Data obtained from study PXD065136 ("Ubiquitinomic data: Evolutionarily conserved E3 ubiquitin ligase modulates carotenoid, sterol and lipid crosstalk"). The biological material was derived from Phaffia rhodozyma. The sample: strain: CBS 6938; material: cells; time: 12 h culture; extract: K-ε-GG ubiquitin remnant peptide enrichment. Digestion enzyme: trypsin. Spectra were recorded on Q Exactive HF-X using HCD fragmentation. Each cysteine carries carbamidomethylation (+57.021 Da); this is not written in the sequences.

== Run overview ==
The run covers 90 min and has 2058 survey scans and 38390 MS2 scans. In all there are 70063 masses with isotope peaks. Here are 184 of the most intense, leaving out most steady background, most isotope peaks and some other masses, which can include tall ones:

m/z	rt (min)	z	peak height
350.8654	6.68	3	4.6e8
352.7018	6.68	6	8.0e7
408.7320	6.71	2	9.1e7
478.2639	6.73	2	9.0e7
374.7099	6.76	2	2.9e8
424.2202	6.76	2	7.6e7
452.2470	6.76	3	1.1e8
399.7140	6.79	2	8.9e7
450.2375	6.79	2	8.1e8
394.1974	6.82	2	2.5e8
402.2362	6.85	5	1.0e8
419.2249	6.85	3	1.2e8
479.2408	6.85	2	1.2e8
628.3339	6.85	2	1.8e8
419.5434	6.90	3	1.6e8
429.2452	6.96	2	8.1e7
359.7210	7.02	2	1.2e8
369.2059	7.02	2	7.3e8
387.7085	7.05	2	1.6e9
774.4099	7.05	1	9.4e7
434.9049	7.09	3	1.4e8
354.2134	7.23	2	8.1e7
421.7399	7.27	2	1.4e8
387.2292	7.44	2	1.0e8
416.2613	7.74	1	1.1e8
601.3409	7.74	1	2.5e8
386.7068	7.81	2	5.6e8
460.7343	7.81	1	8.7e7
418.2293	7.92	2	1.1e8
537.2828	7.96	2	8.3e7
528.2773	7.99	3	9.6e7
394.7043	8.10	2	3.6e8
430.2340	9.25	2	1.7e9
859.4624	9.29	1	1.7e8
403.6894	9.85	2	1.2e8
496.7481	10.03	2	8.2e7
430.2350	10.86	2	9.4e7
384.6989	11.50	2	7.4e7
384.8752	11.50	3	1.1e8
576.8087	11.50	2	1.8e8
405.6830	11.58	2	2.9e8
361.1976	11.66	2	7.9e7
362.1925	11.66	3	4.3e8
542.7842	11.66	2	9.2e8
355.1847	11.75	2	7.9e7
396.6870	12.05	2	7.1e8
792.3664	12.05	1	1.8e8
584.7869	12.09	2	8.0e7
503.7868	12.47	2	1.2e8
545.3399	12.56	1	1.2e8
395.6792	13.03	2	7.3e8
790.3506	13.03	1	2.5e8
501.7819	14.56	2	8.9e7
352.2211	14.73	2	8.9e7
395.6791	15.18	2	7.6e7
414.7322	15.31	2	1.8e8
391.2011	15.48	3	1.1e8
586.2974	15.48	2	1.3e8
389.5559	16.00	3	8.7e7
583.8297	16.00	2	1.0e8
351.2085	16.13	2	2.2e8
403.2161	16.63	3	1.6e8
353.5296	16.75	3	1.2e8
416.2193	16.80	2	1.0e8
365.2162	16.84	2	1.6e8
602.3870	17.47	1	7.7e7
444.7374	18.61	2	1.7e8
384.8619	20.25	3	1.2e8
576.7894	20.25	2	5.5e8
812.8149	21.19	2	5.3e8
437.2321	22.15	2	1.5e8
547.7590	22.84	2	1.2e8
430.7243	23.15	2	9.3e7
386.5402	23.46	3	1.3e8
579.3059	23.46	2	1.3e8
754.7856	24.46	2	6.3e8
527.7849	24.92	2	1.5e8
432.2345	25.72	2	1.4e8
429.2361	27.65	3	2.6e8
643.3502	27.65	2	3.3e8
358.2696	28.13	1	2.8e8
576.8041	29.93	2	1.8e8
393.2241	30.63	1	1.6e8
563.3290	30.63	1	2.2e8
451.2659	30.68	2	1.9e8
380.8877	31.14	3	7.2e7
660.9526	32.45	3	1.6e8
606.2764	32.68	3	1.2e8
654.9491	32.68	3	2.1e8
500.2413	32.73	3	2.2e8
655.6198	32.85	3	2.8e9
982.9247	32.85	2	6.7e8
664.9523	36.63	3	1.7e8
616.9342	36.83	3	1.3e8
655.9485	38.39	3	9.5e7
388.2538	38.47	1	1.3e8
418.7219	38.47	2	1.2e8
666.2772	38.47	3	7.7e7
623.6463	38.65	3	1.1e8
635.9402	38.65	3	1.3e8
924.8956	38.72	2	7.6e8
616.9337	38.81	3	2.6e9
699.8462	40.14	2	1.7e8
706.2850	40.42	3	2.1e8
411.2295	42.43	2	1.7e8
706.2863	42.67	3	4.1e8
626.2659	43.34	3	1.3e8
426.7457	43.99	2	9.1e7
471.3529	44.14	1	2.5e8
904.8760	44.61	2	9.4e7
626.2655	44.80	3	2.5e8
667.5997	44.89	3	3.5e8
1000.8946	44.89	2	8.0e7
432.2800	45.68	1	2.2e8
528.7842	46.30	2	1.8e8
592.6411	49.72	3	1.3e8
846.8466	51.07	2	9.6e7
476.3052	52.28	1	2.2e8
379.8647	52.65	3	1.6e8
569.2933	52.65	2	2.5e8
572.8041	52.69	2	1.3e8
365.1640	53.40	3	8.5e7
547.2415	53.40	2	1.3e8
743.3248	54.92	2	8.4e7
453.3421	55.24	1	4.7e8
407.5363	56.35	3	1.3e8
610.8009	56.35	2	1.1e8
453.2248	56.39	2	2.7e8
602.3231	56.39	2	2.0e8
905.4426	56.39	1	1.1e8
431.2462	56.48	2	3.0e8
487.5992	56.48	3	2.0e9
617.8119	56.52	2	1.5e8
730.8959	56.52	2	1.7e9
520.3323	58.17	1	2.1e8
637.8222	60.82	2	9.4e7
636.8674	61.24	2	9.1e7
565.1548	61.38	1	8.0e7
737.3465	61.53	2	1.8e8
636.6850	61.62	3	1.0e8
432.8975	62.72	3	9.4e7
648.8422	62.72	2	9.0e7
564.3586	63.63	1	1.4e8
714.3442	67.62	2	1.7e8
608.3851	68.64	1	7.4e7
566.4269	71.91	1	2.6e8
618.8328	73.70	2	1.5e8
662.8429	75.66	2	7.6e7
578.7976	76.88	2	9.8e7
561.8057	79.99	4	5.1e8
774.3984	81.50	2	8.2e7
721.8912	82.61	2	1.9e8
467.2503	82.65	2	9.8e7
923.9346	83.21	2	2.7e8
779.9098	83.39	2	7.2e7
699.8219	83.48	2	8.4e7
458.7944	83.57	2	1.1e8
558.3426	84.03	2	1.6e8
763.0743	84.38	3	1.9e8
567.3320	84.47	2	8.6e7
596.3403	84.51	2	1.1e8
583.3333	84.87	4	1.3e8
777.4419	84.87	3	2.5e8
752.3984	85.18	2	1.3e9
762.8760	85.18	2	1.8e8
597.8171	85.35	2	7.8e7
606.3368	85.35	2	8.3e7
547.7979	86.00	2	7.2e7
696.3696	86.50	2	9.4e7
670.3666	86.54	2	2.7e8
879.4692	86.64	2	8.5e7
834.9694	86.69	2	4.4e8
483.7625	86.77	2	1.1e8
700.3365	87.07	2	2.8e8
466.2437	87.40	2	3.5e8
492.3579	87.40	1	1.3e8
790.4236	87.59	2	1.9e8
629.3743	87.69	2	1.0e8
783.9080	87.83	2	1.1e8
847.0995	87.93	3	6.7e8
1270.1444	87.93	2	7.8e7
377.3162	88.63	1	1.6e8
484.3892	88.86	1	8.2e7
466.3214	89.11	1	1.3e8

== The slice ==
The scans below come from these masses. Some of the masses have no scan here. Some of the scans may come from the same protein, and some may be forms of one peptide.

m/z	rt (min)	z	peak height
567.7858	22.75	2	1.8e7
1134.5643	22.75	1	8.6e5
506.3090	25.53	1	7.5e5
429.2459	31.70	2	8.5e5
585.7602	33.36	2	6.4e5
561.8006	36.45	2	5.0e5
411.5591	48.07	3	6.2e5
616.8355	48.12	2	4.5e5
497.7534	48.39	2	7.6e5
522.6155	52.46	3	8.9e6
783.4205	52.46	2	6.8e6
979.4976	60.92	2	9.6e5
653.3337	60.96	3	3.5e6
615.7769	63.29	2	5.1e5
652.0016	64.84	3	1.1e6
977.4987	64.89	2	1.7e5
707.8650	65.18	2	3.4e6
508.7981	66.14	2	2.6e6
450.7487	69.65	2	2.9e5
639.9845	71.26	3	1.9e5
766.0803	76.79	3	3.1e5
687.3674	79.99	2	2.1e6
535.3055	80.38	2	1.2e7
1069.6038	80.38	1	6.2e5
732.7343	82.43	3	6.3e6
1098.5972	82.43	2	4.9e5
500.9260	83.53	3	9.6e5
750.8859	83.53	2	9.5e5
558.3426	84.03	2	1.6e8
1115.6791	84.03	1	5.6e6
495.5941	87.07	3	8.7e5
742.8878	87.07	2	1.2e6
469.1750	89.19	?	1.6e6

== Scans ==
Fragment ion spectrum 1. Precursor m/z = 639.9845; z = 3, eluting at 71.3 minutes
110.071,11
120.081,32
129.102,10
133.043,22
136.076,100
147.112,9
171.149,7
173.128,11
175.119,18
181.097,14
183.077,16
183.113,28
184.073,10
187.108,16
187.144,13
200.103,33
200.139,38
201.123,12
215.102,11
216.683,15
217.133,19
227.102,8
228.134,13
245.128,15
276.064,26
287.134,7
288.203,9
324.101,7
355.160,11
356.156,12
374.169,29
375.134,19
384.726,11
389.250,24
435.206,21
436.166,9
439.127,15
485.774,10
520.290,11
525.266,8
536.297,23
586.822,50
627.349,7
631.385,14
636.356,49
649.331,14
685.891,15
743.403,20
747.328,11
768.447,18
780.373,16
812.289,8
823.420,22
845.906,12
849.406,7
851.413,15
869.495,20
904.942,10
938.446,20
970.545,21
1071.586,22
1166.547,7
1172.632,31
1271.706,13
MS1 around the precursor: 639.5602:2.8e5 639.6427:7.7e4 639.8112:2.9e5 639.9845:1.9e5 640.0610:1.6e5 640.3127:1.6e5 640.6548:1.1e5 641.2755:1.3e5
ID: QVPEQGIDLSAMEMK[+114.0429]K [0.98]
Protein: 5-methyltetrahydropteroyltriglutamate--homocysteine S-methyltransferase (A0A0F7SQW7, Phaffia rhodozyma)
Assigned peaks: {"y1-H2O": 129.102, "y1": 147.112, "a2": 200.139, "b2": 228.134, "y2": 389.250, "y3": 520.290, "y4": 649.331, "y5": 780.373, "y14²⁺": 845.906, "b8-H2O": 849.406, "y6": 851.413, "y7": 938.446, "y9": 1166.547}

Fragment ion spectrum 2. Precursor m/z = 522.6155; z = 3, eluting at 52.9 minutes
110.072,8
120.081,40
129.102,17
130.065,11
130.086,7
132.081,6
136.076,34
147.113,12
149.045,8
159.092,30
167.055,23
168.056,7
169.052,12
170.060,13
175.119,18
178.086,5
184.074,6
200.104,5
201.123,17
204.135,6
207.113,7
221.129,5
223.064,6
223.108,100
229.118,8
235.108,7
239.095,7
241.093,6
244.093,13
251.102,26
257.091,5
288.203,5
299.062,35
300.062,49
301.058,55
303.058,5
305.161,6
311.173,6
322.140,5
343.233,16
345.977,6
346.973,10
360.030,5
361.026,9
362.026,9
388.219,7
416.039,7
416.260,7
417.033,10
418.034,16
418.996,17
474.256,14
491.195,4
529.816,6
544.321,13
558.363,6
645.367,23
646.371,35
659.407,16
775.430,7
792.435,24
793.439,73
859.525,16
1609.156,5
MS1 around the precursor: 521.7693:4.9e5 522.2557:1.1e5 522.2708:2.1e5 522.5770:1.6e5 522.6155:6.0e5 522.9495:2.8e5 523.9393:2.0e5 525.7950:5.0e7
ID: WSAYAQSLTSKPVK [0.90]
Protein: 5-methyltetrahydropteroyltriglutamate--homocysteine S-methyltransferase (A0A0F7SQW7, Phaffia rhodozyma)
Assigned peaks: {"y1-H2O": 129.102, "y1-NH3": 130.086, "imm(Y)": 136.076, "y1": 147.113, "imm(W)": 159.092, "y3": 343.233, "y10²⁺": 529.816, "y5": 558.363, "y6": 659.407, "y8": 859.525}
Looks chimeric with: SYFTQQLR, charge 2, m/z 521.77; its peaks: y1 175.119, b2 251.102, y2 288.203, y3 416.260, y4 544.321, y5 645.367, y6 792.435

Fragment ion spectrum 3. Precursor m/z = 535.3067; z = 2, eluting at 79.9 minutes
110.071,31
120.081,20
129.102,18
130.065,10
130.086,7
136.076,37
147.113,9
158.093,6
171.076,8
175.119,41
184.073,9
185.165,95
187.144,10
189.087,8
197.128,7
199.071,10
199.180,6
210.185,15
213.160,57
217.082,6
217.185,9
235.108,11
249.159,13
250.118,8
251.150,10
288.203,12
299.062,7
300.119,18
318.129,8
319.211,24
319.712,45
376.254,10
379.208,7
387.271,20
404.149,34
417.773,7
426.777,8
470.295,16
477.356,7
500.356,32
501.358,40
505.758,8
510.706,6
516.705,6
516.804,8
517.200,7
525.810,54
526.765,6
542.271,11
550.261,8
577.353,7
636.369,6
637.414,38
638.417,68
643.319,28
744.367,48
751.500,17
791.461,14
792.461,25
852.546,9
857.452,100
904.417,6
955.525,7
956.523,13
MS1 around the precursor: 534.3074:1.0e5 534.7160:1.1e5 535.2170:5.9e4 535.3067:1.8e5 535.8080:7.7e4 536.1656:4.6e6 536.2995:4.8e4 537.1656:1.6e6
ID: IVLTTYFGR [0.99]
Protein: 5-methyltetrahydropteroyltriglutamate--homocysteine S-methyltransferase (A0A0F7SQW7, Phaffia rhodozyma)
Assigned peaks: {"imm(F)": 120.081, "imm(Y)": 136.076, "y1-NH3": 158.093, "y1": 175.119, "a2": 185.165, "b2": 213.160, "y3": 379.208, "y4": 542.271, "y5": 643.319, "y6": 744.367, "y7": 857.452, "y8": 956.523}

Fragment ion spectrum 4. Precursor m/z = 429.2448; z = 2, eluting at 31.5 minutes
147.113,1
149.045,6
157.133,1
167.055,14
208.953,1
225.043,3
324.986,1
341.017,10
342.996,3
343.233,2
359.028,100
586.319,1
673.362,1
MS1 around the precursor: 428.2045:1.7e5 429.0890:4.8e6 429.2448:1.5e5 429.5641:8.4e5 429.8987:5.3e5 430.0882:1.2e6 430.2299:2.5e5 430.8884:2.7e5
ID: AIAALGADR [0.60]
Protein: 5-methyltetrahydropteroyltriglutamate--homocysteine S-methyltransferase (A0A0F7SQW7, Phaffia rhodozyma), if the peptide is right
Assigned peaks: {"a2": 157.133, "y7": 673.362}

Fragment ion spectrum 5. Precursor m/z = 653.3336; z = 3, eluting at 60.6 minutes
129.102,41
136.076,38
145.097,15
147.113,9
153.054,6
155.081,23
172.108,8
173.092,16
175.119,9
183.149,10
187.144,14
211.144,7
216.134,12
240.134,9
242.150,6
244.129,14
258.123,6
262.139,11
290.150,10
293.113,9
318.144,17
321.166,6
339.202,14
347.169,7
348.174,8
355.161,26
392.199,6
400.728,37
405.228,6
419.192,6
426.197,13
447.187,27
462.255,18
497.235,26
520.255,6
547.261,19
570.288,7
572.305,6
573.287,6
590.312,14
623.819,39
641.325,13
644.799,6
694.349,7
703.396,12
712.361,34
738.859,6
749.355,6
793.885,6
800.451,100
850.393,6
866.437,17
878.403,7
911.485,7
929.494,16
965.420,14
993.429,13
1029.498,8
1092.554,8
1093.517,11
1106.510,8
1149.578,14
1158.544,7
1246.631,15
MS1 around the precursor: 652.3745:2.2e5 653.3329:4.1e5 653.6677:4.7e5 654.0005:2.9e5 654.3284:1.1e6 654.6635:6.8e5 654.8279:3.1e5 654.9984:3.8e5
ID: SKPAADAAPGYEPLQSLDK [0.99]
Protein: 5-methyltetrahydropteroyltriglutamate--homocysteine S-methyltransferase (A0A0F7SQW7, Phaffia rhodozyma)
Assigned peaks: {"y1-H2O": 129.102, "imm(Y)": 136.076, "y1": 147.113, "int. PG": 155.081, "int. PL-CO": 183.149, "int. PL": 211.144, "b2": 216.134, "int. PAA": 240.134, "int. LQ": 242.150, "y2-H2O": 244.129, "y2": 262.139, "int. YE": 293.113, "int. PGY": 318.144, "b7²⁺": 321.166, "int. PLQ": 339.202, "b8-NH3²⁺": 348.174, "int. PAAD": 355.161, "y7²⁺": 400.728, "int. PAADA": 426.197, "int. PGYE": 447.187, "y4": 462.255, "int. PAADAA": 497.235, "b6": 570.288, "y5-H2O": 572.305, "y5-NH3": 573.287, "y5": 590.312, "y11²⁺": 623.819, "b7": 641.325, "b8-H2O": 694.349, "y6": 703.396, "b8": 712.361, "y7": 800.451, "b10": 866.437, "y8-H2O": 911.485, "y8": 929.494, "b11": 1029.498, "y9": 1092.554, "y10": 1149.578, "b12": 1158.544, "y11": 1246.631}

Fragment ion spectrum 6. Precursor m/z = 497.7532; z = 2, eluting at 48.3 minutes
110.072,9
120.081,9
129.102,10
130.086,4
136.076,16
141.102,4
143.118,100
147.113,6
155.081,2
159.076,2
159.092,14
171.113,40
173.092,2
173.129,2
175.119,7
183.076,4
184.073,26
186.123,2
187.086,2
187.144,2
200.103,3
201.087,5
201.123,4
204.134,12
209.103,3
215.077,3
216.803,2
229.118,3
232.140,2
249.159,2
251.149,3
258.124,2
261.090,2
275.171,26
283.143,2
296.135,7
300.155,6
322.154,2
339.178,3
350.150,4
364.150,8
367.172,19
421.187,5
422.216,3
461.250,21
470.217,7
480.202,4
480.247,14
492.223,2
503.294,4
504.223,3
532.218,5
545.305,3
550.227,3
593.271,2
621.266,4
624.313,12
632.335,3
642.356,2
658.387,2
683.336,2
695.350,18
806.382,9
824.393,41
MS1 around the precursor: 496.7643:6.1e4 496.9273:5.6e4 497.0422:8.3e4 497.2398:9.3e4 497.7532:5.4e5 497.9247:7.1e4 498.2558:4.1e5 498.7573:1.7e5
ID: AVEAYWAGK [0.99]
Protein: 5-methyltetrahydropteroyltriglutamate--homocysteine S-methyltransferase (A0A0F7SQW7, Phaffia rhodozyma)
Assigned peaks: {"y1-H2O": 129.102, "y1-NH3": 130.086, "imm(Y)": 136.076, "a2": 143.118, "y1": 147.113, "imm(W)": 159.092, "b2": 171.113, "int. EA-CO": 173.092, "int. EA-H2O": 183.076, "y2-H2O": 186.123, "int. EA": 201.087, "int. VE-CO": 201.123, "y2": 204.134, "int. VE": 229.118, "int. WA": 258.124, "y3": 275.171, "b3": 300.155, "int. YW-CO": 322.154, "int. YW": 350.150, "int. EAY": 364.150, "int. AYW": 421.187, "y4": 461.250, "int. AYWA": 492.223, "int. EAYW": 550.227, "y5": 624.313, "y6": 695.350, "y7-H2O": 806.382, "y7": 824.393}

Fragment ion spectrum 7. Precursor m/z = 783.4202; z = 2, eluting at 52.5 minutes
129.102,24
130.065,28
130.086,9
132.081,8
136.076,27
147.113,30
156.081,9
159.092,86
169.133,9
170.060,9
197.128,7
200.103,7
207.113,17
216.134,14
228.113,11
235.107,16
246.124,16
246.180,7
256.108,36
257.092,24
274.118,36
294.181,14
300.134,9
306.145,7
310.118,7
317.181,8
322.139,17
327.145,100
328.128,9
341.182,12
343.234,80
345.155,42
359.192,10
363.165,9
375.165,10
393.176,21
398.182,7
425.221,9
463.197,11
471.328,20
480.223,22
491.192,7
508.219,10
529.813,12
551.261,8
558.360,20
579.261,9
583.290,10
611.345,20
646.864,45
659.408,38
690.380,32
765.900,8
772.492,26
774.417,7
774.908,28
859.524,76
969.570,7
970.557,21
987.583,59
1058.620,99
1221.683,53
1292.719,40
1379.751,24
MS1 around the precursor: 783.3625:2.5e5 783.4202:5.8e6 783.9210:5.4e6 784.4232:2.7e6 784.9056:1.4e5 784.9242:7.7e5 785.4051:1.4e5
The same neutral mass as scan 2, at another charge and at about the same time. Recurring here: scan 2's y1, y3, y5, y6, y8 and y10²⁺.
ID: WSAYAQSLTSKPVK [0.99]
Protein: 5-methyltetrahydropteroyltriglutamate--homocysteine S-methyltransferase (A0A0F7SQW7, Phaffia rhodozyma)
Assigned peaks: {"y1-H2O": 129.102, "y1-NH3": 130.086, "imm(Y)": 136.076, "y1": 147.113, "imm(W)": 159.092, "int. PV-CO": 169.133, "int. PV": 197.128, "int. AQ": 200.103, "int. AY-CO": 207.113, "int. SK": 216.134, "int. AY": 235.107, "a2": 246.124, "y2": 246.180, "b2-H2O": 256.108, "b2": 274.118, "int. AYA": 306.145, "int. TSK": 317.181, "int. SAY": 322.139, "b3-H2O": 327.145, "y3": 343.234, "b3": 345.155, "int. YAQ": 363.165, "int. SAYA": 393.176, "y4": 471.328, "a4": 480.223, "b4": 508.219, "y10²⁺": 529.813, "a5": 551.261, "y5": 558.360, "b5": 579.261, "y11²⁺": 611.345, "y12²⁺": 646.864, "y6": 659.408, "y13²⁺": 690.380, "y7": 772.492, "precursor-H2O²⁺": 774.417, "precursor-NH3²⁺": 774.908, "y8": 859.524, "y9-H2O": 969.570, "y9-NH3": 970.557, "y9": 987.583, "y10": 1058.620, "y11": 1221.683, "y12": 1292.719, "y13": 1379.751}

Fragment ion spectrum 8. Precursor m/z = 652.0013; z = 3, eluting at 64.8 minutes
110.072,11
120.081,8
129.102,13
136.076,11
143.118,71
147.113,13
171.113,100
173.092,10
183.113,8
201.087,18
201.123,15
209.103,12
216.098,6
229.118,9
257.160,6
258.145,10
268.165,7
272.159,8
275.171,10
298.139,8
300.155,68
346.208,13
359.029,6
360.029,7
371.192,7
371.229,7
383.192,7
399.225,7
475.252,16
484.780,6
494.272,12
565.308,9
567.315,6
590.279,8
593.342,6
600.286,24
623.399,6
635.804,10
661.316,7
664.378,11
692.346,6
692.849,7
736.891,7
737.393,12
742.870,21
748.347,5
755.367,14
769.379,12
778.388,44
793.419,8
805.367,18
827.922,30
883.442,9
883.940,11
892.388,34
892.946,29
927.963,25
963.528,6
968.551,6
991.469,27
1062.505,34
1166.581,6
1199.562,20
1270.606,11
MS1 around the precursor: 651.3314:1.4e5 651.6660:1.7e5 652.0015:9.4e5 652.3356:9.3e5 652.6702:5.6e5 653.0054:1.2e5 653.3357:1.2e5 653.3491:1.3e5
ID: VAEVATLAHAVSGSADEAQK [0.99]
Protein: 5-methyltetrahydropteroyltriglutamate--homocysteine S-methyltransferase (A0A0F7SQW7, Phaffia rhodozyma)
Assigned peaks: {"imm(H)": 110.072, "y1-H2O": 129.102, "a2": 143.118, "y1": 147.113, "b2": 171.113, "int. AT": 173.092, "int. AE": 201.087, "int. EV-CO": 201.123, "int. AH": 209.103, "int. GSA": 216.098, "int. EV": 229.118, "y2-H2O": 257.160, "y2-NH3": 258.145, "a3": 272.159, "y2": 275.171, "b3": 300.155, "y3": 346.208, "int. AEVA": 371.192, "a4": 371.229, "b4": 399.225, "y4": 475.252, "y5": 590.279, "y12²⁺": 600.286, "y13²⁺": 635.804, "y6": 661.316, "y14²⁺": 692.346, "y14²⁺ M+1": 692.849, "y15²⁺": 742.870, "y7": 748.347, "y16-H2O²⁺": 769.379, "y16²⁺": 778.388, "y8": 805.367, "y17²⁺": 827.922, "y18-H2O²⁺": 883.442, "y18-H2O²⁺ M+1": 883.940, "y19²⁺": 927.963, "b10": 963.528, "y10": 991.469, "y11": 1062.505, "y12": 1199.562, "y13": 1270.606}

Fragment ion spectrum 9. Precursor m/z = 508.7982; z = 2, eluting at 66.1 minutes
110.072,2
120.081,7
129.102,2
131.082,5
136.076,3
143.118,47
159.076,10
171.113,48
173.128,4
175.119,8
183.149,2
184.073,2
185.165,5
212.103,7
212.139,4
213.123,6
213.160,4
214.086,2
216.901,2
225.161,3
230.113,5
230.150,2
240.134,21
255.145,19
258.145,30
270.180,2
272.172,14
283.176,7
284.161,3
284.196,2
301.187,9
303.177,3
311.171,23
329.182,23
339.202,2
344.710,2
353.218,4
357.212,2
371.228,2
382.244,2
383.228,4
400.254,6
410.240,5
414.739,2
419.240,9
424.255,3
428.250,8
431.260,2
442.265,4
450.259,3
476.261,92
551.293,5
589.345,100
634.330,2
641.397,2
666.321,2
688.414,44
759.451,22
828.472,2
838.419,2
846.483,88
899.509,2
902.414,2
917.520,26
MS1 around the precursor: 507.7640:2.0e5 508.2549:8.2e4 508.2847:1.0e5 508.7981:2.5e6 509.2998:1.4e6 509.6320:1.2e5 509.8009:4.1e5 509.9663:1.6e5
ID: VASAVLGFPR [0.99]
Protein: 5-methyltetrahydropteroyltriglutamate--homocysteine S-methyltransferase (A0A0F7SQW7, Phaffia rhodozyma)
Assigned peaks: {"imm(F)": 120.081, "int. AS-CO": 131.082, "a2": 143.118, "int. AS": 159.076, "b2": 171.113, "y1": 175.119, "int. VL-CO": 185.165, "int. ASA-H2O": 212.103, "int. VL": 213.160, "int. ASA": 230.113, "a3": 230.150, "b3-H2O": 240.134, "y2-NH3": 255.145, "b3": 258.145, "int. VLG": 270.180, "y2": 272.172, "int. AVL": 284.196, "a4": 301.187, "b4-H2O": 311.171, "b4": 329.182, "y6²⁺": 344.710, "int. SAVL": 371.228, "a5": 400.254, "b5-H2O": 410.240, "y8-H2O²⁺": 414.739, "y3": 419.240, "b5": 428.250, "y9-H2O²⁺": 450.259, "y4": 476.261, "y5": 589.345, "y6": 688.414, "y7": 759.451, "y8-H2O": 828.472, "y8": 846.483, "y9-H2O": 899.509, "y9": 917.520}

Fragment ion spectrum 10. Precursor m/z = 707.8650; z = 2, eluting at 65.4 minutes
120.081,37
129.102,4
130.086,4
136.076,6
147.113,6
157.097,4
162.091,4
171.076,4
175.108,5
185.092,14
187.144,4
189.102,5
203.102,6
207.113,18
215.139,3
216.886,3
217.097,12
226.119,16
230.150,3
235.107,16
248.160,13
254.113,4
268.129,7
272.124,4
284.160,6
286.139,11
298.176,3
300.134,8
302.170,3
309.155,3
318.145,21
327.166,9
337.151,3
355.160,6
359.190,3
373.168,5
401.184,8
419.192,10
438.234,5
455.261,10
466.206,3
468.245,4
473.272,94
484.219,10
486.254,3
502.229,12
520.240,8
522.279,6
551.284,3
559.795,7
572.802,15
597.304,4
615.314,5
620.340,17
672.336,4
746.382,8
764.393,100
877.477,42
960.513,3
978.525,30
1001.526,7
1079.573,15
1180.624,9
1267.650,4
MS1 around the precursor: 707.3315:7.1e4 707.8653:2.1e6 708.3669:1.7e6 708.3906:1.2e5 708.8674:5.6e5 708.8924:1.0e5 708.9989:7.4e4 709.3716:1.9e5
ID: FSTTTIGSFPQTK [0.99]
Protein: 5-methyltetrahydropteroyltriglutamate--homocysteine S-methyltransferase (A0A0F7SQW7, Phaffia rhodozyma)
Assigned peaks: {"imm(F)": 120.081, "y1-H2O": 129.102, "y1-NH3": 130.086, "y1": 147.113, "int. TT-CO": 175.108, "int. TT-H2O": 185.092, "int. TI-CO": 187.144, "int. TT": 203.102, "a2": 207.113, "int. TI": 215.139, "b2-H2O": 217.097, "int. PQ": 226.119, "y2-H2O": 230.150, "b2": 235.107, "y2": 248.160, "int. PQT-H2O": 309.155, "b3-H2O": 318.145, "int. PQT": 327.166, "y3-NH3": 359.190, "b4-H2O": 419.192, "y4-H2O": 455.261, "y4": 473.272, "b5-H2O": 520.240, "y5": 620.340, "y7-H2O": 746.382, "y7": 764.393, "y8": 877.477, "y9-H2O": 960.513, "y9": 978.525, "y10": 1079.573, "y11": 1180.624, "y12": 1267.650}

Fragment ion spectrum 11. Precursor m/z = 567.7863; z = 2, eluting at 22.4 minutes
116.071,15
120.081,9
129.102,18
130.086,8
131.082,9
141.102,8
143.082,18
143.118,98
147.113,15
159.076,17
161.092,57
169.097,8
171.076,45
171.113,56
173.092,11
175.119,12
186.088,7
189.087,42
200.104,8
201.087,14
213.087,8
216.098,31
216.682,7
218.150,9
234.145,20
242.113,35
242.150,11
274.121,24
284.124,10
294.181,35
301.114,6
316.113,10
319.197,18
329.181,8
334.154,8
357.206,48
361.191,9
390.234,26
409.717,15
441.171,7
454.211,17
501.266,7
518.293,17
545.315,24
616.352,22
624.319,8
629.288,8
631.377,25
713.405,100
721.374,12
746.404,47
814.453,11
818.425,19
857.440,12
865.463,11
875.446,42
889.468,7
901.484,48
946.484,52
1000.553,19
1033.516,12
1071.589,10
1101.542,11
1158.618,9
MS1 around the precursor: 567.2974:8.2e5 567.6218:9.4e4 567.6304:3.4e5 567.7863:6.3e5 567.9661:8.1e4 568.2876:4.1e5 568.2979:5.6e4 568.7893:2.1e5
ID: TSAEDLQATAK [0.99]
Protein: 5-methyltetrahydropteroyltriglutamate--homocysteine S-methyltransferase (A0A0F7SQW7, Phaffia rhodozyma)
Assigned peaks: {"y1-H2O": 129.102, "y1-NH3": 130.086, "y1": 147.113, "a2": 161.092, "b2-H2O": 171.076, "b2": 189.087, "y2": 218.150, "b3-H2O": 242.113, "int. AED": 316.113, "y3": 319.197, "y4": 390.234, "y5-NH3": 501.266, "y5": 518.293, "y6": 631.377, "y7": 746.404, "y8-H2O": 857.440, "y8": 875.446, "y9": 946.484, "y10": 1033.516}
Looks chimeric with: SQLAAQPDAPPPSHQR, charge 3, m/z 567.29; its peaks: y1 175.119, b2 216.098, b3 329.181, y5 624.319, y6 721.374, y7 818.425, y8 889.468, y10 1101.542

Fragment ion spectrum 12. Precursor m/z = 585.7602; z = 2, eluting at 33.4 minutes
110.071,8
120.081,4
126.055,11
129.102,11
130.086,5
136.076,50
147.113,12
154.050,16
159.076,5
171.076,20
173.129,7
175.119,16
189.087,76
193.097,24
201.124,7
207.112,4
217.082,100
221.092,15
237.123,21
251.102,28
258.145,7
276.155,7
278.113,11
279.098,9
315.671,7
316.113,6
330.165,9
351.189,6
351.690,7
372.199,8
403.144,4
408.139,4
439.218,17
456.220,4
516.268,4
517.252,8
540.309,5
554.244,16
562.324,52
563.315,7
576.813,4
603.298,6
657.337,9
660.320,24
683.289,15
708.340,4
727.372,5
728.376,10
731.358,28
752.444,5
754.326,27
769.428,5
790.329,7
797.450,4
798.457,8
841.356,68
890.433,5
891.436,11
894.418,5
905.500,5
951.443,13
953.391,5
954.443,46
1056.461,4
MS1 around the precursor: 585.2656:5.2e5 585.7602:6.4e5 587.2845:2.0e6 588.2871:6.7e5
ID: SELSAEDYEK [0.99]
Protein: 5-methyltetrahydropteroyltriglutamate--homocysteine S-methyltransferase (A0A0F7SQW7, Phaffia rhodozyma)
Assigned peaks: {"y1-H2O": 129.102, "y1-NH3": 130.086, "imm(Y)": 136.076, "y1": 147.113, "int. SA": 159.076, "int. LS-CO": 173.129, "a2": 189.087, "int. LS": 201.124, "b2": 217.082, "int. DY-CO": 251.102, "y2-H2O": 258.145, "y2": 276.155, "int. DY": 279.098, "int. AED": 316.113, "b3": 330.165, "int. SAED": 403.144, "int. EDY": 408.139, "y3": 439.218, "y4": 554.244, "y5": 683.289, "y6": 754.326, "y7": 841.356, "y8": 954.443}

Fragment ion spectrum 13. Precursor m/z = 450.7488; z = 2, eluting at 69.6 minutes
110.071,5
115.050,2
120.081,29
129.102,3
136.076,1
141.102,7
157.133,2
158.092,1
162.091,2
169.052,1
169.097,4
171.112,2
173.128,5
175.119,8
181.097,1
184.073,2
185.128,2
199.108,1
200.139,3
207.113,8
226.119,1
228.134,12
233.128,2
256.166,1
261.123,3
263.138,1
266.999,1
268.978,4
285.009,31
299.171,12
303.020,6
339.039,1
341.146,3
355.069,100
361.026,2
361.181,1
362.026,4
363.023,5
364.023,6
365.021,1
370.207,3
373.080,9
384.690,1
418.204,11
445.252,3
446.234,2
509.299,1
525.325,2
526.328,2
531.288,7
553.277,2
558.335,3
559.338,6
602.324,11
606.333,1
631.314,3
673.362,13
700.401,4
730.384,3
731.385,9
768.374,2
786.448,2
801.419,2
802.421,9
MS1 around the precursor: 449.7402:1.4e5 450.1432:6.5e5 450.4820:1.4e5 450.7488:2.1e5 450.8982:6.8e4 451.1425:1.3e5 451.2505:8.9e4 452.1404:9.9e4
ID: [+43.0058]-AIAALGADR [0.85]
Protein: 5-methyltetrahydropteroyltriglutamate--homocysteine S-methyltransferase (A0A0F7SQW7, Phaffia rhodozyma)
Assigned peaks: {"b1": 115.050, "y1-NH3": 158.092, "y1": 175.119, "a2": 200.139, "b2": 228.134, "int. IAA": 256.166, "b3": 299.171, "y3": 361.181, "b4": 370.207, "y4": 418.204, "y5": 531.288, "y6": 602.324, "y7": 673.362, "y8": 786.448}

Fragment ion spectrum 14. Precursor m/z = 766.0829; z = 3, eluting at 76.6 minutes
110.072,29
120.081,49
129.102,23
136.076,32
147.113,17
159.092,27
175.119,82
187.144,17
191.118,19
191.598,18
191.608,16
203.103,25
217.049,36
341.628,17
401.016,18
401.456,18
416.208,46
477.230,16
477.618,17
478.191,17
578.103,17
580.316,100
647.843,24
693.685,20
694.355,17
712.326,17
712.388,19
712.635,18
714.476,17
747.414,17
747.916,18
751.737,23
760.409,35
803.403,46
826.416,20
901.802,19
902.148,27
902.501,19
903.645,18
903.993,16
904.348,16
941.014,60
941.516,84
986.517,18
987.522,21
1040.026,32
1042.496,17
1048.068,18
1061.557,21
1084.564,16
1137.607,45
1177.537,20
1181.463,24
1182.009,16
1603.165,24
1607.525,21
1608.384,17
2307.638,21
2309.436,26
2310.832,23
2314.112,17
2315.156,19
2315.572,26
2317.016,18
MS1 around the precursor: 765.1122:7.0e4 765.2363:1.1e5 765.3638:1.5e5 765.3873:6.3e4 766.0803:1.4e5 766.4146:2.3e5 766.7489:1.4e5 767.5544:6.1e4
ID: CVRPPIIVSDISRPEAMTVR [0.60]
Protein: 5-methyltetrahydropteroyltriglutamate--homocysteine S-methyltransferase (A0A0F7SQW7, Phaffia rhodozyma), if the peptide is right
Assigned peaks: {"y1": 175.119, "b3": 416.208, "y10²⁺": 580.316, "b13²⁺": 747.414, "b13²⁺ M+1": 747.916, "precursor-NH3³⁺": 760.409, "y7": 803.403, "y17²⁺": 941.014, "y17²⁺ M+1": 941.516, "b19²⁺": 1061.557, "b10": 1137.607}

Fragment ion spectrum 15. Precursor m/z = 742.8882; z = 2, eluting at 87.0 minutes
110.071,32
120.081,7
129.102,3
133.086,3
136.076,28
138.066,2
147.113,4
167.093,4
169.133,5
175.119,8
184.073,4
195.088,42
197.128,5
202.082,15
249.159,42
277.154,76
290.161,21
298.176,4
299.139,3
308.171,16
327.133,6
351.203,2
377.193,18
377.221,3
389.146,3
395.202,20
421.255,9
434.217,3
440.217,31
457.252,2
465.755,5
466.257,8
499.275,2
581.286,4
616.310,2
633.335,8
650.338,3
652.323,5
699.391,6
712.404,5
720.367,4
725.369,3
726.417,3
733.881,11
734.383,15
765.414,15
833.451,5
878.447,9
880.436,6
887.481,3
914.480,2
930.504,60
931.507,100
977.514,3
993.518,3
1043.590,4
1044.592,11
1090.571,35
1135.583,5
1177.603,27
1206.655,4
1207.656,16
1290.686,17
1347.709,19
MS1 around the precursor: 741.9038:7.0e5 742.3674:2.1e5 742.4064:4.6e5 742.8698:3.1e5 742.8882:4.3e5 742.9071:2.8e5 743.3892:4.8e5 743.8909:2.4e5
ID: HGLSPLDIAFAMGR [0.99]
Protein: 5-methyltetrahydropteroyltriglutamate--homocysteine S-methyltransferase (A0A0F7SQW7, Phaffia rhodozyma)
Assigned peaks: {"imm(H)": 110.071, "imm(F)": 120.081, "a2": 167.093, "y1": 175.119, "b2": 195.088, "b3-H2O": 290.161, "int. LSP": 298.176, "b3": 308.171, "b4-H2O": 377.193, "b4": 395.202, "y4": 434.217, "y5": 581.286, "y6": 652.323, "b7": 720.367, "precursor-H2O²⁺": 733.881, "y7": 765.414, "b8": 833.451, "y8": 880.436, "y9": 993.518, "y10": 1090.571, "y11": 1177.603, "y12": 1290.686, "y13": 1347.709}
Looks chimeric with: IYYLPVTPDFVR, charge 2, m/z 741.90; its peaks: b2 277.154, y3 421.255, b3 440.217, y5 633.335, y6 734.383, y8 930.504, y9 1043.590, y10 1206.655

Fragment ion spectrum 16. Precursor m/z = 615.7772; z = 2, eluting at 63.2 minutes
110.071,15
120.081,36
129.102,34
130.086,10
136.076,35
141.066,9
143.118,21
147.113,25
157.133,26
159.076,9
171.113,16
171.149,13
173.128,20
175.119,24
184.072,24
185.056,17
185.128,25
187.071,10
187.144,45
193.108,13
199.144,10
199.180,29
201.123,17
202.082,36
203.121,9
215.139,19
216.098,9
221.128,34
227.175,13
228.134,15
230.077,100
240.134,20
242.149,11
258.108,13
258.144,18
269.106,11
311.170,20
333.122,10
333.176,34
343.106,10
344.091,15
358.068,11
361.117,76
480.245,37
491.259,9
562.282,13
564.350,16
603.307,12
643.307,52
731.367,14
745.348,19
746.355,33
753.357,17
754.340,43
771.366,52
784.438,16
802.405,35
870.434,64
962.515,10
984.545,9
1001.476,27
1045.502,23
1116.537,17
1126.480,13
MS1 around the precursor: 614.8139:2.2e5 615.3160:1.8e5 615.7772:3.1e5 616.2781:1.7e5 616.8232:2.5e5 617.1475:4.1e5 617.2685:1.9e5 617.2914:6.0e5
ID: NDMVQYFGEK [0.99]
Protein: 5-methyltetrahydropteroyltriglutamate--homocysteine S-methyltransferase (A0A0F7SQW7, Phaffia rhodozyma)
Assigned peaks: {"imm(F)": 120.081, "y1-H2O": 129.102, "y1-NH3": 130.086, "imm(Y)": 136.076, "y1": 147.113, "int. GE-CO": 159.076, "int. GE": 187.071, "a2": 202.082, "int. VQ": 228.134, "b2": 230.077, "y2-H2O": 258.144, "a3": 333.122, "y3": 333.176, "b3-H2O": 343.106, "b3-NH3": 344.091, "b3": 361.117, "y4": 480.245, "y5": 643.307, "y6-H2O": 753.357, "y6-NH3": 754.340, "y6": 771.366, "y7": 870.434, "y8": 1001.476}

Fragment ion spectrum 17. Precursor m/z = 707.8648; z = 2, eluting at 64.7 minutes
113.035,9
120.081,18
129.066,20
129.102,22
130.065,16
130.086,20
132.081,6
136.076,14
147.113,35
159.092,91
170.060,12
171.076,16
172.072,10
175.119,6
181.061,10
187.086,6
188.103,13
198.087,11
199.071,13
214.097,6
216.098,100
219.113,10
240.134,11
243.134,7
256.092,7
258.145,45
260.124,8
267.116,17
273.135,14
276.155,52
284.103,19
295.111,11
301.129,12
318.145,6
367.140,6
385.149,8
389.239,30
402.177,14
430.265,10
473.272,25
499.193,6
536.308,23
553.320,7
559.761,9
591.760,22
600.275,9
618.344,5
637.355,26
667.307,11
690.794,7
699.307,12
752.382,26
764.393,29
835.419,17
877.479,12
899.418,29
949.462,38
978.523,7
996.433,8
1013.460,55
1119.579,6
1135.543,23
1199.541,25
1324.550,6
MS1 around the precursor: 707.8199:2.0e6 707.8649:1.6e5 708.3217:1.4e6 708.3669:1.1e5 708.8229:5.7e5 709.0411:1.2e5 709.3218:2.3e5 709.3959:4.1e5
The same precursor as scan 10. Recurring here: scan 10's y1, y4, y7, y8 and y9.
ID: FSTTTIGSFPQTK [0.90]
Protein: 5-methyltetrahydropteroyltriglutamate--homocysteine S-methyltransferase (A0A0F7SQW7, Phaffia rhodozyma)
Assigned peaks: {"imm(F)": 120.081, "y1-H2O": 129.102, "y1-NH3": 130.086, "y1": 147.113, "b3-H2O": 318.145, "y4": 473.272, "y7": 764.393, "y8": 877.479, "y9": 978.523}
Looks chimeric with: TNWNM[+15.9949]DTFIEK, charge 2, m/z 707.82; its peaks: b2 216.098, y2 276.155, y3 389.239, b3 402.177, y4 536.308, y5 637.355, y6 752.382, y7 899.418, y8 1013.460, y9 1199.541

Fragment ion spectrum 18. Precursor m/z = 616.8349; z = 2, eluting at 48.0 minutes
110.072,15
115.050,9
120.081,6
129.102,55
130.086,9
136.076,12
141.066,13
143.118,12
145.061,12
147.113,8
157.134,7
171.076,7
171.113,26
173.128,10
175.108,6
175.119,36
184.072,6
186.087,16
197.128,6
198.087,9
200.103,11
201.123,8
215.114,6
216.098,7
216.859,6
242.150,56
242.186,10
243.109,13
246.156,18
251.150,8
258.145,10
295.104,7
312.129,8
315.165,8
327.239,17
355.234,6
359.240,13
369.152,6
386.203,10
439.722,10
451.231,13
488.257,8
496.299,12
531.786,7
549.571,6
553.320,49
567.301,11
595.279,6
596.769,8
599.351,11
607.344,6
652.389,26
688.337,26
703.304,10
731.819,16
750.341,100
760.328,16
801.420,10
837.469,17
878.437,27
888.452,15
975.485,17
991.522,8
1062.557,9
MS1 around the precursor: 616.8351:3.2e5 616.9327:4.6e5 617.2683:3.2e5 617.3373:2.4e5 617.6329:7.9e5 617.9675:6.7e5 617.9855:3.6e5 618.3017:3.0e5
ID: VAAIKPSDFER [0.99]
Protein: 5-methyltetrahydropteroyltriglutamate--homocysteine S-methyltransferase (A0A0F7SQW7, Phaffia rhodozyma)
Assigned peaks: {"imm(F)": 120.081, "a2": 143.118, "b2": 171.113, "y1": 175.119, "b3": 242.150, "a4": 327.239, "b4": 355.234, "y7²⁺": 439.722, "y3": 451.231, "y9²⁺": 531.786, "y10²⁺": 567.301, "y6": 750.341, "y7": 878.437, "y8": 991.522, "y9": 1062.557}

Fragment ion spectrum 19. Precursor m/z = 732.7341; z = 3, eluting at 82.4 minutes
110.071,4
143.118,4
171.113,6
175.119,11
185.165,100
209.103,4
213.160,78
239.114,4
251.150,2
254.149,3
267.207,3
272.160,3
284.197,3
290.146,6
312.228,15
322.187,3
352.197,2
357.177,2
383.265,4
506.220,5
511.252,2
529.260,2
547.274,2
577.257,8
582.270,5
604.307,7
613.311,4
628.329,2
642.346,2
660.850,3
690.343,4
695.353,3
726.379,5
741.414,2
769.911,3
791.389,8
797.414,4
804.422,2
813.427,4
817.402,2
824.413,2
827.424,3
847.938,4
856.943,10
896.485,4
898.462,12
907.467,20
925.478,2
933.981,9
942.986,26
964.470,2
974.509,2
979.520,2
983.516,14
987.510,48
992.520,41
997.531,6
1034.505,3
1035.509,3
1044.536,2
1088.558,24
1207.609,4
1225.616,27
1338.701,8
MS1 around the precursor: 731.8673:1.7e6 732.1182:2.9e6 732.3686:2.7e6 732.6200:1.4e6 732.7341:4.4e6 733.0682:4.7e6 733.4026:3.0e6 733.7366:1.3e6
ID: VIVATSSSLLHTPVTLASEDR [0.99]
Protein: 5-methyltetrahydropteroyltriglutamate--homocysteine S-methyltransferase (A0A0F7SQW7, Phaffia rhodozyma)
Assigned peaks: {"imm(H)": 110.071, "int. VA-CO": 143.118, "int. VA": 171.113, "y1": 175.119, "a2": 185.165, "b2": 213.160, "int. HT": 239.114, "int. LH": 251.150, "int. VAT-H2O": 254.149, "int. VAT": 272.160, "int. IVA": 284.197, "y2": 290.146, "b3": 312.228, "int. LHT": 352.197, "b4": 383.265, "y4": 506.220, "y5": 577.257, "y11-H2O²⁺": 604.307, "y11²⁺": 613.311, "y12-H2O²⁺": 660.850, "y6": 690.343, "y14²⁺": 769.911, "y7": 791.389, "y15-H2O²⁺": 804.422, "y15²⁺": 813.427, "y16-H2O²⁺": 847.938, "y16²⁺": 856.943, "y17-H2O²⁺": 898.462, "y17²⁺": 907.467, "y18-H2O²⁺": 933.981, "y18²⁺": 942.986, "y19-H2O²⁺": 983.516, "y9": 987.510, "y19²⁺": 992.520, "y10": 1088.558, "y11-H2O": 1207.609, "y11": 1225.616, "y12": 1338.701}

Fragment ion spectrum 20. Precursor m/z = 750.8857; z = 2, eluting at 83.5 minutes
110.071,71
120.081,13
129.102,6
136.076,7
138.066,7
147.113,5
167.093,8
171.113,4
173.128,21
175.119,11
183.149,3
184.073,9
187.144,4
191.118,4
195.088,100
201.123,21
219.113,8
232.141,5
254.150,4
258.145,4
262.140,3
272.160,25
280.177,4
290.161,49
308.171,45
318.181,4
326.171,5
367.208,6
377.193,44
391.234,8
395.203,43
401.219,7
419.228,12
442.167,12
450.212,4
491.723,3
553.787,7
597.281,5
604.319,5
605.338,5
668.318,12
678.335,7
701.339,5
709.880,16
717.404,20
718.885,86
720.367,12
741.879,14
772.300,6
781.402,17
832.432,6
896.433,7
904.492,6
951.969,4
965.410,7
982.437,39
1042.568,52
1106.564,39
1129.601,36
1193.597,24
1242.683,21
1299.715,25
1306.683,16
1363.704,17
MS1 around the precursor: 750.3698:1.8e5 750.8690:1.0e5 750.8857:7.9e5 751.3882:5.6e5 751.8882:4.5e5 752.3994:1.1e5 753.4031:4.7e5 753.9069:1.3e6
Relative to scan 15, this peptide measures about 16.00 Da heavier. Recurring here: that scan's b2, b3, b4, b7 and y1. Shifted by that mass: scan 15's y4 to 450.212, y5 to 597.281, y6 to 668.318, y7 to 781.402, y8 to 896.433.
ID: HGLSPLDIAFAM[+15.9949]GR [0.99]
Protein: 5-methyltetrahydropteroyltriglutamate--homocysteine S-methyltransferase (A0A0F7SQW7, Phaffia rhodozyma)
Assigned peaks: {"imm(H)": 110.071, "imm(F)": 120.081, "a2": 167.093, "int. GL": 171.113, "int. LS-CO": 173.128, "y1": 175.119, "int. AF-CO": 191.118, "b2": 195.088, "int. LS": 201.123, "int. AF": 219.113, "y2": 232.141, "int. GLS": 258.145, "a3": 280.177, "b3-H2O": 290.161, "b3": 308.171, "int. PLD": 326.171, "a4": 367.208, "b4-H2O": 377.193, "b4": 395.203, "y4": 450.212, "y10²⁺": 553.787, "y5": 597.281, "y6-CH4SO": 604.319, "b6": 605.338, "y6": 668.318, "y7-CH4SO": 717.404, "precursor-CH4SO²⁺": 718.885, "b7": 720.367, "precursor-H2O²⁺": 741.879, "y7": 781.402, "y8-CH4SO": 832.432, "y8": 896.433, "b9": 904.492, "y10-CH4SO": 1042.568, "y10": 1106.564, "y11-CH4SO": 1129.601, "y11": 1193.597, "y12-CH4SO": 1242.683, "y12": 1306.683, "y13": 1363.704}

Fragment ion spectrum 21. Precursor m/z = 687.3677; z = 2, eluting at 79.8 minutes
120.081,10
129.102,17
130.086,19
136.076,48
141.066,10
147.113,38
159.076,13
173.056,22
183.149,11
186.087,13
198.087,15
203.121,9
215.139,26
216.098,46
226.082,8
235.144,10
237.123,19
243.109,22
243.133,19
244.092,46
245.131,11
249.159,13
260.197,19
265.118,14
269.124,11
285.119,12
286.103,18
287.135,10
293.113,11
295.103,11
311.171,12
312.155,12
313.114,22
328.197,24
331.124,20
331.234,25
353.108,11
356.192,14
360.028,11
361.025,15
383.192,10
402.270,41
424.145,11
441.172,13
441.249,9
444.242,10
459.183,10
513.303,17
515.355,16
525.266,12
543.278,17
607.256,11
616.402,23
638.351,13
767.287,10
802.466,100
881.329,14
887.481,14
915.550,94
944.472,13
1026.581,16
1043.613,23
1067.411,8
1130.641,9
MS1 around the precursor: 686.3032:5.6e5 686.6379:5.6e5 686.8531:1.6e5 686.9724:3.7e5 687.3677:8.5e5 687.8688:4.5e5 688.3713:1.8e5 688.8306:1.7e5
ID: GDASQLDATIAAIK [0.99]
Protein: 5-methyltetrahydropteroyltriglutamate--homocysteine S-methyltransferase (A0A0F7SQW7, Phaffia rhodozyma)
Assigned peaks: {"y1-H2O": 129.102, "y1-NH3": 130.086, "int. AS-H2O": 141.066, "y1": 147.113, "int. AS": 159.076, "b2": 173.056, "int. TI": 215.139, "a3": 216.098, "b3-H2O": 226.082, "b3": 244.092, "y2": 260.197, "int. ASQ-H2O": 269.124, "int. ASQ": 287.135, "b4-H2O": 313.114, "b4": 331.124, "y3": 331.234, "y4": 402.270, "b5-H2O": 441.172, "b5": 459.183, "y10-H2O²⁺": 513.303, "y5": 515.355, "y6": 616.402, "y8": 802.466, "y9": 915.550, "y10-NH3": 1026.581, "y10": 1043.613, "y11": 1130.641}
Looks chimeric with: GGAGILMVYENANCSDEEK, charge 3, m/z 686.30; its peaks: b3 186.087, b4 243.109, b5 356.192, y5 607.256, y6 767.287, y7 881.329

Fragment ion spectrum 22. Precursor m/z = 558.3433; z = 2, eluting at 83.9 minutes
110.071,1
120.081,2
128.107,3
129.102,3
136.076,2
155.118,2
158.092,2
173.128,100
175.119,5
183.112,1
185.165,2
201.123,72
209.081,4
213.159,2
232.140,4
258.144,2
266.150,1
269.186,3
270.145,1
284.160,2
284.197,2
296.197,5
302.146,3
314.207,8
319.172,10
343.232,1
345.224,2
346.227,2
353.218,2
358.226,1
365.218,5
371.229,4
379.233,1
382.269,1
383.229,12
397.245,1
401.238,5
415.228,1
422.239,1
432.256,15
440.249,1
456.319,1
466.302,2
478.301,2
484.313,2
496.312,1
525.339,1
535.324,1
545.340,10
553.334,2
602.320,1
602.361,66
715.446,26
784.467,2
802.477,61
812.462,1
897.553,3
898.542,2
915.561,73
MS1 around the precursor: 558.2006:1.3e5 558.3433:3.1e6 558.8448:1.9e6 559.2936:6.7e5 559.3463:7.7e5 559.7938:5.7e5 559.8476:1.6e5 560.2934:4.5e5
ID: TVLSLGLISGR [0.99]
Protein: 5-methyltetrahydropteroyltriglutamate--homocysteine S-methyltransferase (A0A0F7SQW7, Phaffia rhodozyma)
Assigned peaks: {"y1-NH3": 158.092, "a2": 173.128, "y1": 175.119, "b2-H2O": 183.112, "int. VL-CO": 185.165, "b2": 201.123, "int. VL": 213.159, "y2": 232.140, "int. SLG": 258.144, "int. LGL": 284.197, "b3-H2O": 296.197, "y3-NH3": 302.146, "b3": 314.207, "y3": 319.172, "y7²⁺": 358.226, "int. LSLG": 371.229, "b4-H2O": 383.229, "b4": 401.238, "y4-NH3": 415.228, "y4": 432.256, "b5-H2O": 496.312, "y5": 545.340, "b6-H2O": 553.334, "y6": 602.361, "y7": 715.446, "y8-H2O": 784.467, "y8": 802.477, "y9-H2O": 897.553, "y9-NH3": 898.542, "y9": 915.561}

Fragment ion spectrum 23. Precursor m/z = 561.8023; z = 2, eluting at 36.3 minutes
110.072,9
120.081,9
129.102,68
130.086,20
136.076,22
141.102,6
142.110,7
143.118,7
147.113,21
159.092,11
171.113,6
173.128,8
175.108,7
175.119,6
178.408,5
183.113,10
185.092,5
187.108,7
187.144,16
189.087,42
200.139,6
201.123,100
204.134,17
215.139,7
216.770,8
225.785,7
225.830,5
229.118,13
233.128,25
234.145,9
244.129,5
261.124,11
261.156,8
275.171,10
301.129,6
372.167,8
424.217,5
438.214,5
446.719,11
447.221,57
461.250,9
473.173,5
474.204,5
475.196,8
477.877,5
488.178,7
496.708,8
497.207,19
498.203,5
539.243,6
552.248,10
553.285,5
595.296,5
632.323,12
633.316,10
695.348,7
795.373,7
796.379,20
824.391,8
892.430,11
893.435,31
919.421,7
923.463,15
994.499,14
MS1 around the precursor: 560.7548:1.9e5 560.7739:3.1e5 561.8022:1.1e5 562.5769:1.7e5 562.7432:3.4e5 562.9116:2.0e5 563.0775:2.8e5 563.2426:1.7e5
Against scan 6, this peptide measures about 128.10 Da heavier. Shared peaks include that scan's y1, y2, y3, y4, y6 and y7.
ID: KAVEAYWAGK [0.99]
Protein: 5-methyltetrahydropteroyltriglutamate--homocysteine S-methyltransferase (A0A0F7SQW7, Phaffia rhodozyma)
Assigned peaks: {"y1-H2O": 129.102, "y1-NH3": 130.086, "imm(Y)": 136.076, "y1": 147.113, "imm(W)": 159.092, "b2-NH3": 183.113, "y2-NH3": 187.108, "b2": 200.139, "y2": 204.134, "y3": 275.171, "y4": 461.250, "precursor-NH3²⁺": 553.285, "y6": 695.348, "y7": 824.391, "y8": 923.463, "y9": 994.499}

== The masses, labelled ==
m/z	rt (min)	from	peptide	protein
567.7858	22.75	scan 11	TSAEDLQATAK	5-methyltetrahydropteroyltriglutamate--homocysteine S-methyltransferase (A0A0F7SQW7)
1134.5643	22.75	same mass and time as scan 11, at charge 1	TSAEDLQATAK	5-methyltetrahydropteroyltriglutamate--homocysteine S-methyltransferase (A0A0F7SQW7)
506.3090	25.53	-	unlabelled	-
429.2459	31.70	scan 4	AIAALGADR (uncertain)	5-methyltetrahydropteroyltriglutamate--homocysteine S-methyltransferase (A0A0F7SQW7), if the peptide is right
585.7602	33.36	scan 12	SELSAEDYEK	5-methyltetrahydropteroyltriglutamate--homocysteine S-methyltransferase (A0A0F7SQW7)
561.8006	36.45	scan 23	KAVEAYWAGK	5-methyltetrahydropteroyltriglutamate--homocysteine S-methyltransferase (A0A0F7SQW7)
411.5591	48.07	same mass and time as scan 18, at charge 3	VAAIKPSDFER	5-methyltetrahydropteroyltriglutamate--homocysteine S-methyltransferase (A0A0F7SQW7)
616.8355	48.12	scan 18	VAAIKPSDFER	5-methyltetrahydropteroyltriglutamate--homocysteine S-methyltransferase (A0A0F7SQW7)
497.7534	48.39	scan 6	AVEAYWAGK	5-methyltetrahydropteroyltriglutamate--homocysteine S-methyltransferase (A0A0F7SQW7)
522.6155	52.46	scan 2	WSAYAQSLTSKPVK	5-methyltetrahydropteroyltriglutamate--homocysteine S-methyltransferase (A0A0F7SQW7)
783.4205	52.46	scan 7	WSAYAQSLTSKPVK	5-methyltetrahydropteroyltriglutamate--homocysteine S-methyltransferase (A0A0F7SQW7)
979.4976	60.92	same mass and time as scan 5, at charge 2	SKPAADAAPGYEPLQSLDK	5-methyltetrahydropteroyltriglutamate--homocysteine S-methyltransferase (A0A0F7SQW7)
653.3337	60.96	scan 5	SKPAADAAPGYEPLQSLDK	5-methyltetrahydropteroyltriglutamate--homocysteine S-methyltransferase (A0A0F7SQW7)
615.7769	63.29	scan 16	NDMVQYFGEK	5-methyltetrahydropteroyltriglutamate--homocysteine S-methyltransferase (A0A0F7SQW7)
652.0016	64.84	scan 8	VAEVATLAHAVSGSADEAQK	5-methyltetrahydropteroyltriglutamate--homocysteine S-methyltransferase (A0A0F7SQW7)
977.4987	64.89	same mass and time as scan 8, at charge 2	VAEVATLAHAVSGSADEAQK	5-methyltetrahydropteroyltriglutamate--homocysteine S-methyltransferase (A0A0F7SQW7)
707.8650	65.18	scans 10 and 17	FSTTTIGSFPQTK	5-methyltetrahydropteroyltriglutamate--homocysteine S-methyltransferase (A0A0F7SQW7)
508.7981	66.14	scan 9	VASAVLGFPR	5-methyltetrahydropteroyltriglutamate--homocysteine S-methyltransferase (A0A0F7SQW7)
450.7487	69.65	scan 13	[+43.0058]-AIAALGADR	5-methyltetrahydropteroyltriglutamate--homocysteine S-methyltransferase (A0A0F7SQW7)
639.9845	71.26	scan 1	QVPEQGIDLSAMEMK[+114.0429]K	5-methyltetrahydropteroyltriglutamate--homocysteine S-methyltransferase (A0A0F7SQW7)
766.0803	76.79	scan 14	CVRPPIIVSDISRPEAMTVR (uncertain)	5-methyltetrahydropteroyltriglutamate--homocysteine S-methyltransferase (A0A0F7SQW7), if the peptide is right
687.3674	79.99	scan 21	GDASQLDATIAAIK	5-methyltetrahydropteroyltriglutamate--homocysteine S-methyltransferase (A0A0F7SQW7)
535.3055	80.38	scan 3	IVLTTYFGR	5-methyltetrahydropteroyltriglutamate--homocysteine S-methyltransferase (A0A0F7SQW7)
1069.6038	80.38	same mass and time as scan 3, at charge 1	IVLTTYFGR	5-methyltetrahydropteroyltriglutamate--homocysteine S-methyltransferase (A0A0F7SQW7)
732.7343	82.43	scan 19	VIVATSSSLLHTPVTLASEDR	5-methyltetrahydropteroyltriglutamate--homocysteine S-methyltransferase (A0A0F7SQW7)
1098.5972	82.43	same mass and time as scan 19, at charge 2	VIVATSSSLLHTPVTLASEDR	5-methyltetrahydropteroyltriglutamate--homocysteine S-methyltransferase (A0A0F7SQW7)
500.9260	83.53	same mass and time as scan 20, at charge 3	HGLSPLDIAFAM[+15.9949]GR	5-methyltetrahydropteroyltriglutamate--homocysteine S-methyltransferase (A0A0F7SQW7)
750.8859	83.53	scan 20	HGLSPLDIAFAM[+15.9949]GR	5-methyltetrahydropteroyltriglutamate--homocysteine S-methyltransferase (A0A0F7SQW7)
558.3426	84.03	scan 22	TVLSLGLISGR	5-methyltetrahydropteroyltriglutamate--homocysteine S-methyltransferase (A0A0F7SQW7)
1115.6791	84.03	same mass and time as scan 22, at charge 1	TVLSLGLISGR	5-methyltetrahydropteroyltriglutamate--homocysteine S-methyltransferase (A0A0F7SQW7)
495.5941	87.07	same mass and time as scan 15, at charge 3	HGLSPLDIAFAMGR	5-methyltetrahydropteroyltriglutamate--homocysteine S-methyltransferase (A0A0F7SQW7)
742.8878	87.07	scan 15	HGLSPLDIAFAMGR	5-methyltetrahydropteroyltriglutamate--homocysteine S-methyltransferase (A0A0F7SQW7)
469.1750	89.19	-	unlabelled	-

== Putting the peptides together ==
- Scans 1, 2, 3, 5, 6, 7, 8, 9, 10, 11, 12, 13, 15, 16, 17, 18, 19, 20, 21, 22 and 23: 18 peptides of 5-methyltetrahydropteroyltriglutamate--homocysteine S-methyltransferase (A0A0F7SQW7, Phaffia rhodozyma). These scans cover residues 2-11, 20-40, 86-99, 102-117, 171-189, 242-250, 274-287, 291-301, 318-347, 363-382, 410-420, 440-452, 464-473, 502-511 and 550-563 of its 772 residues. Scans 4 and 14 may belong here too.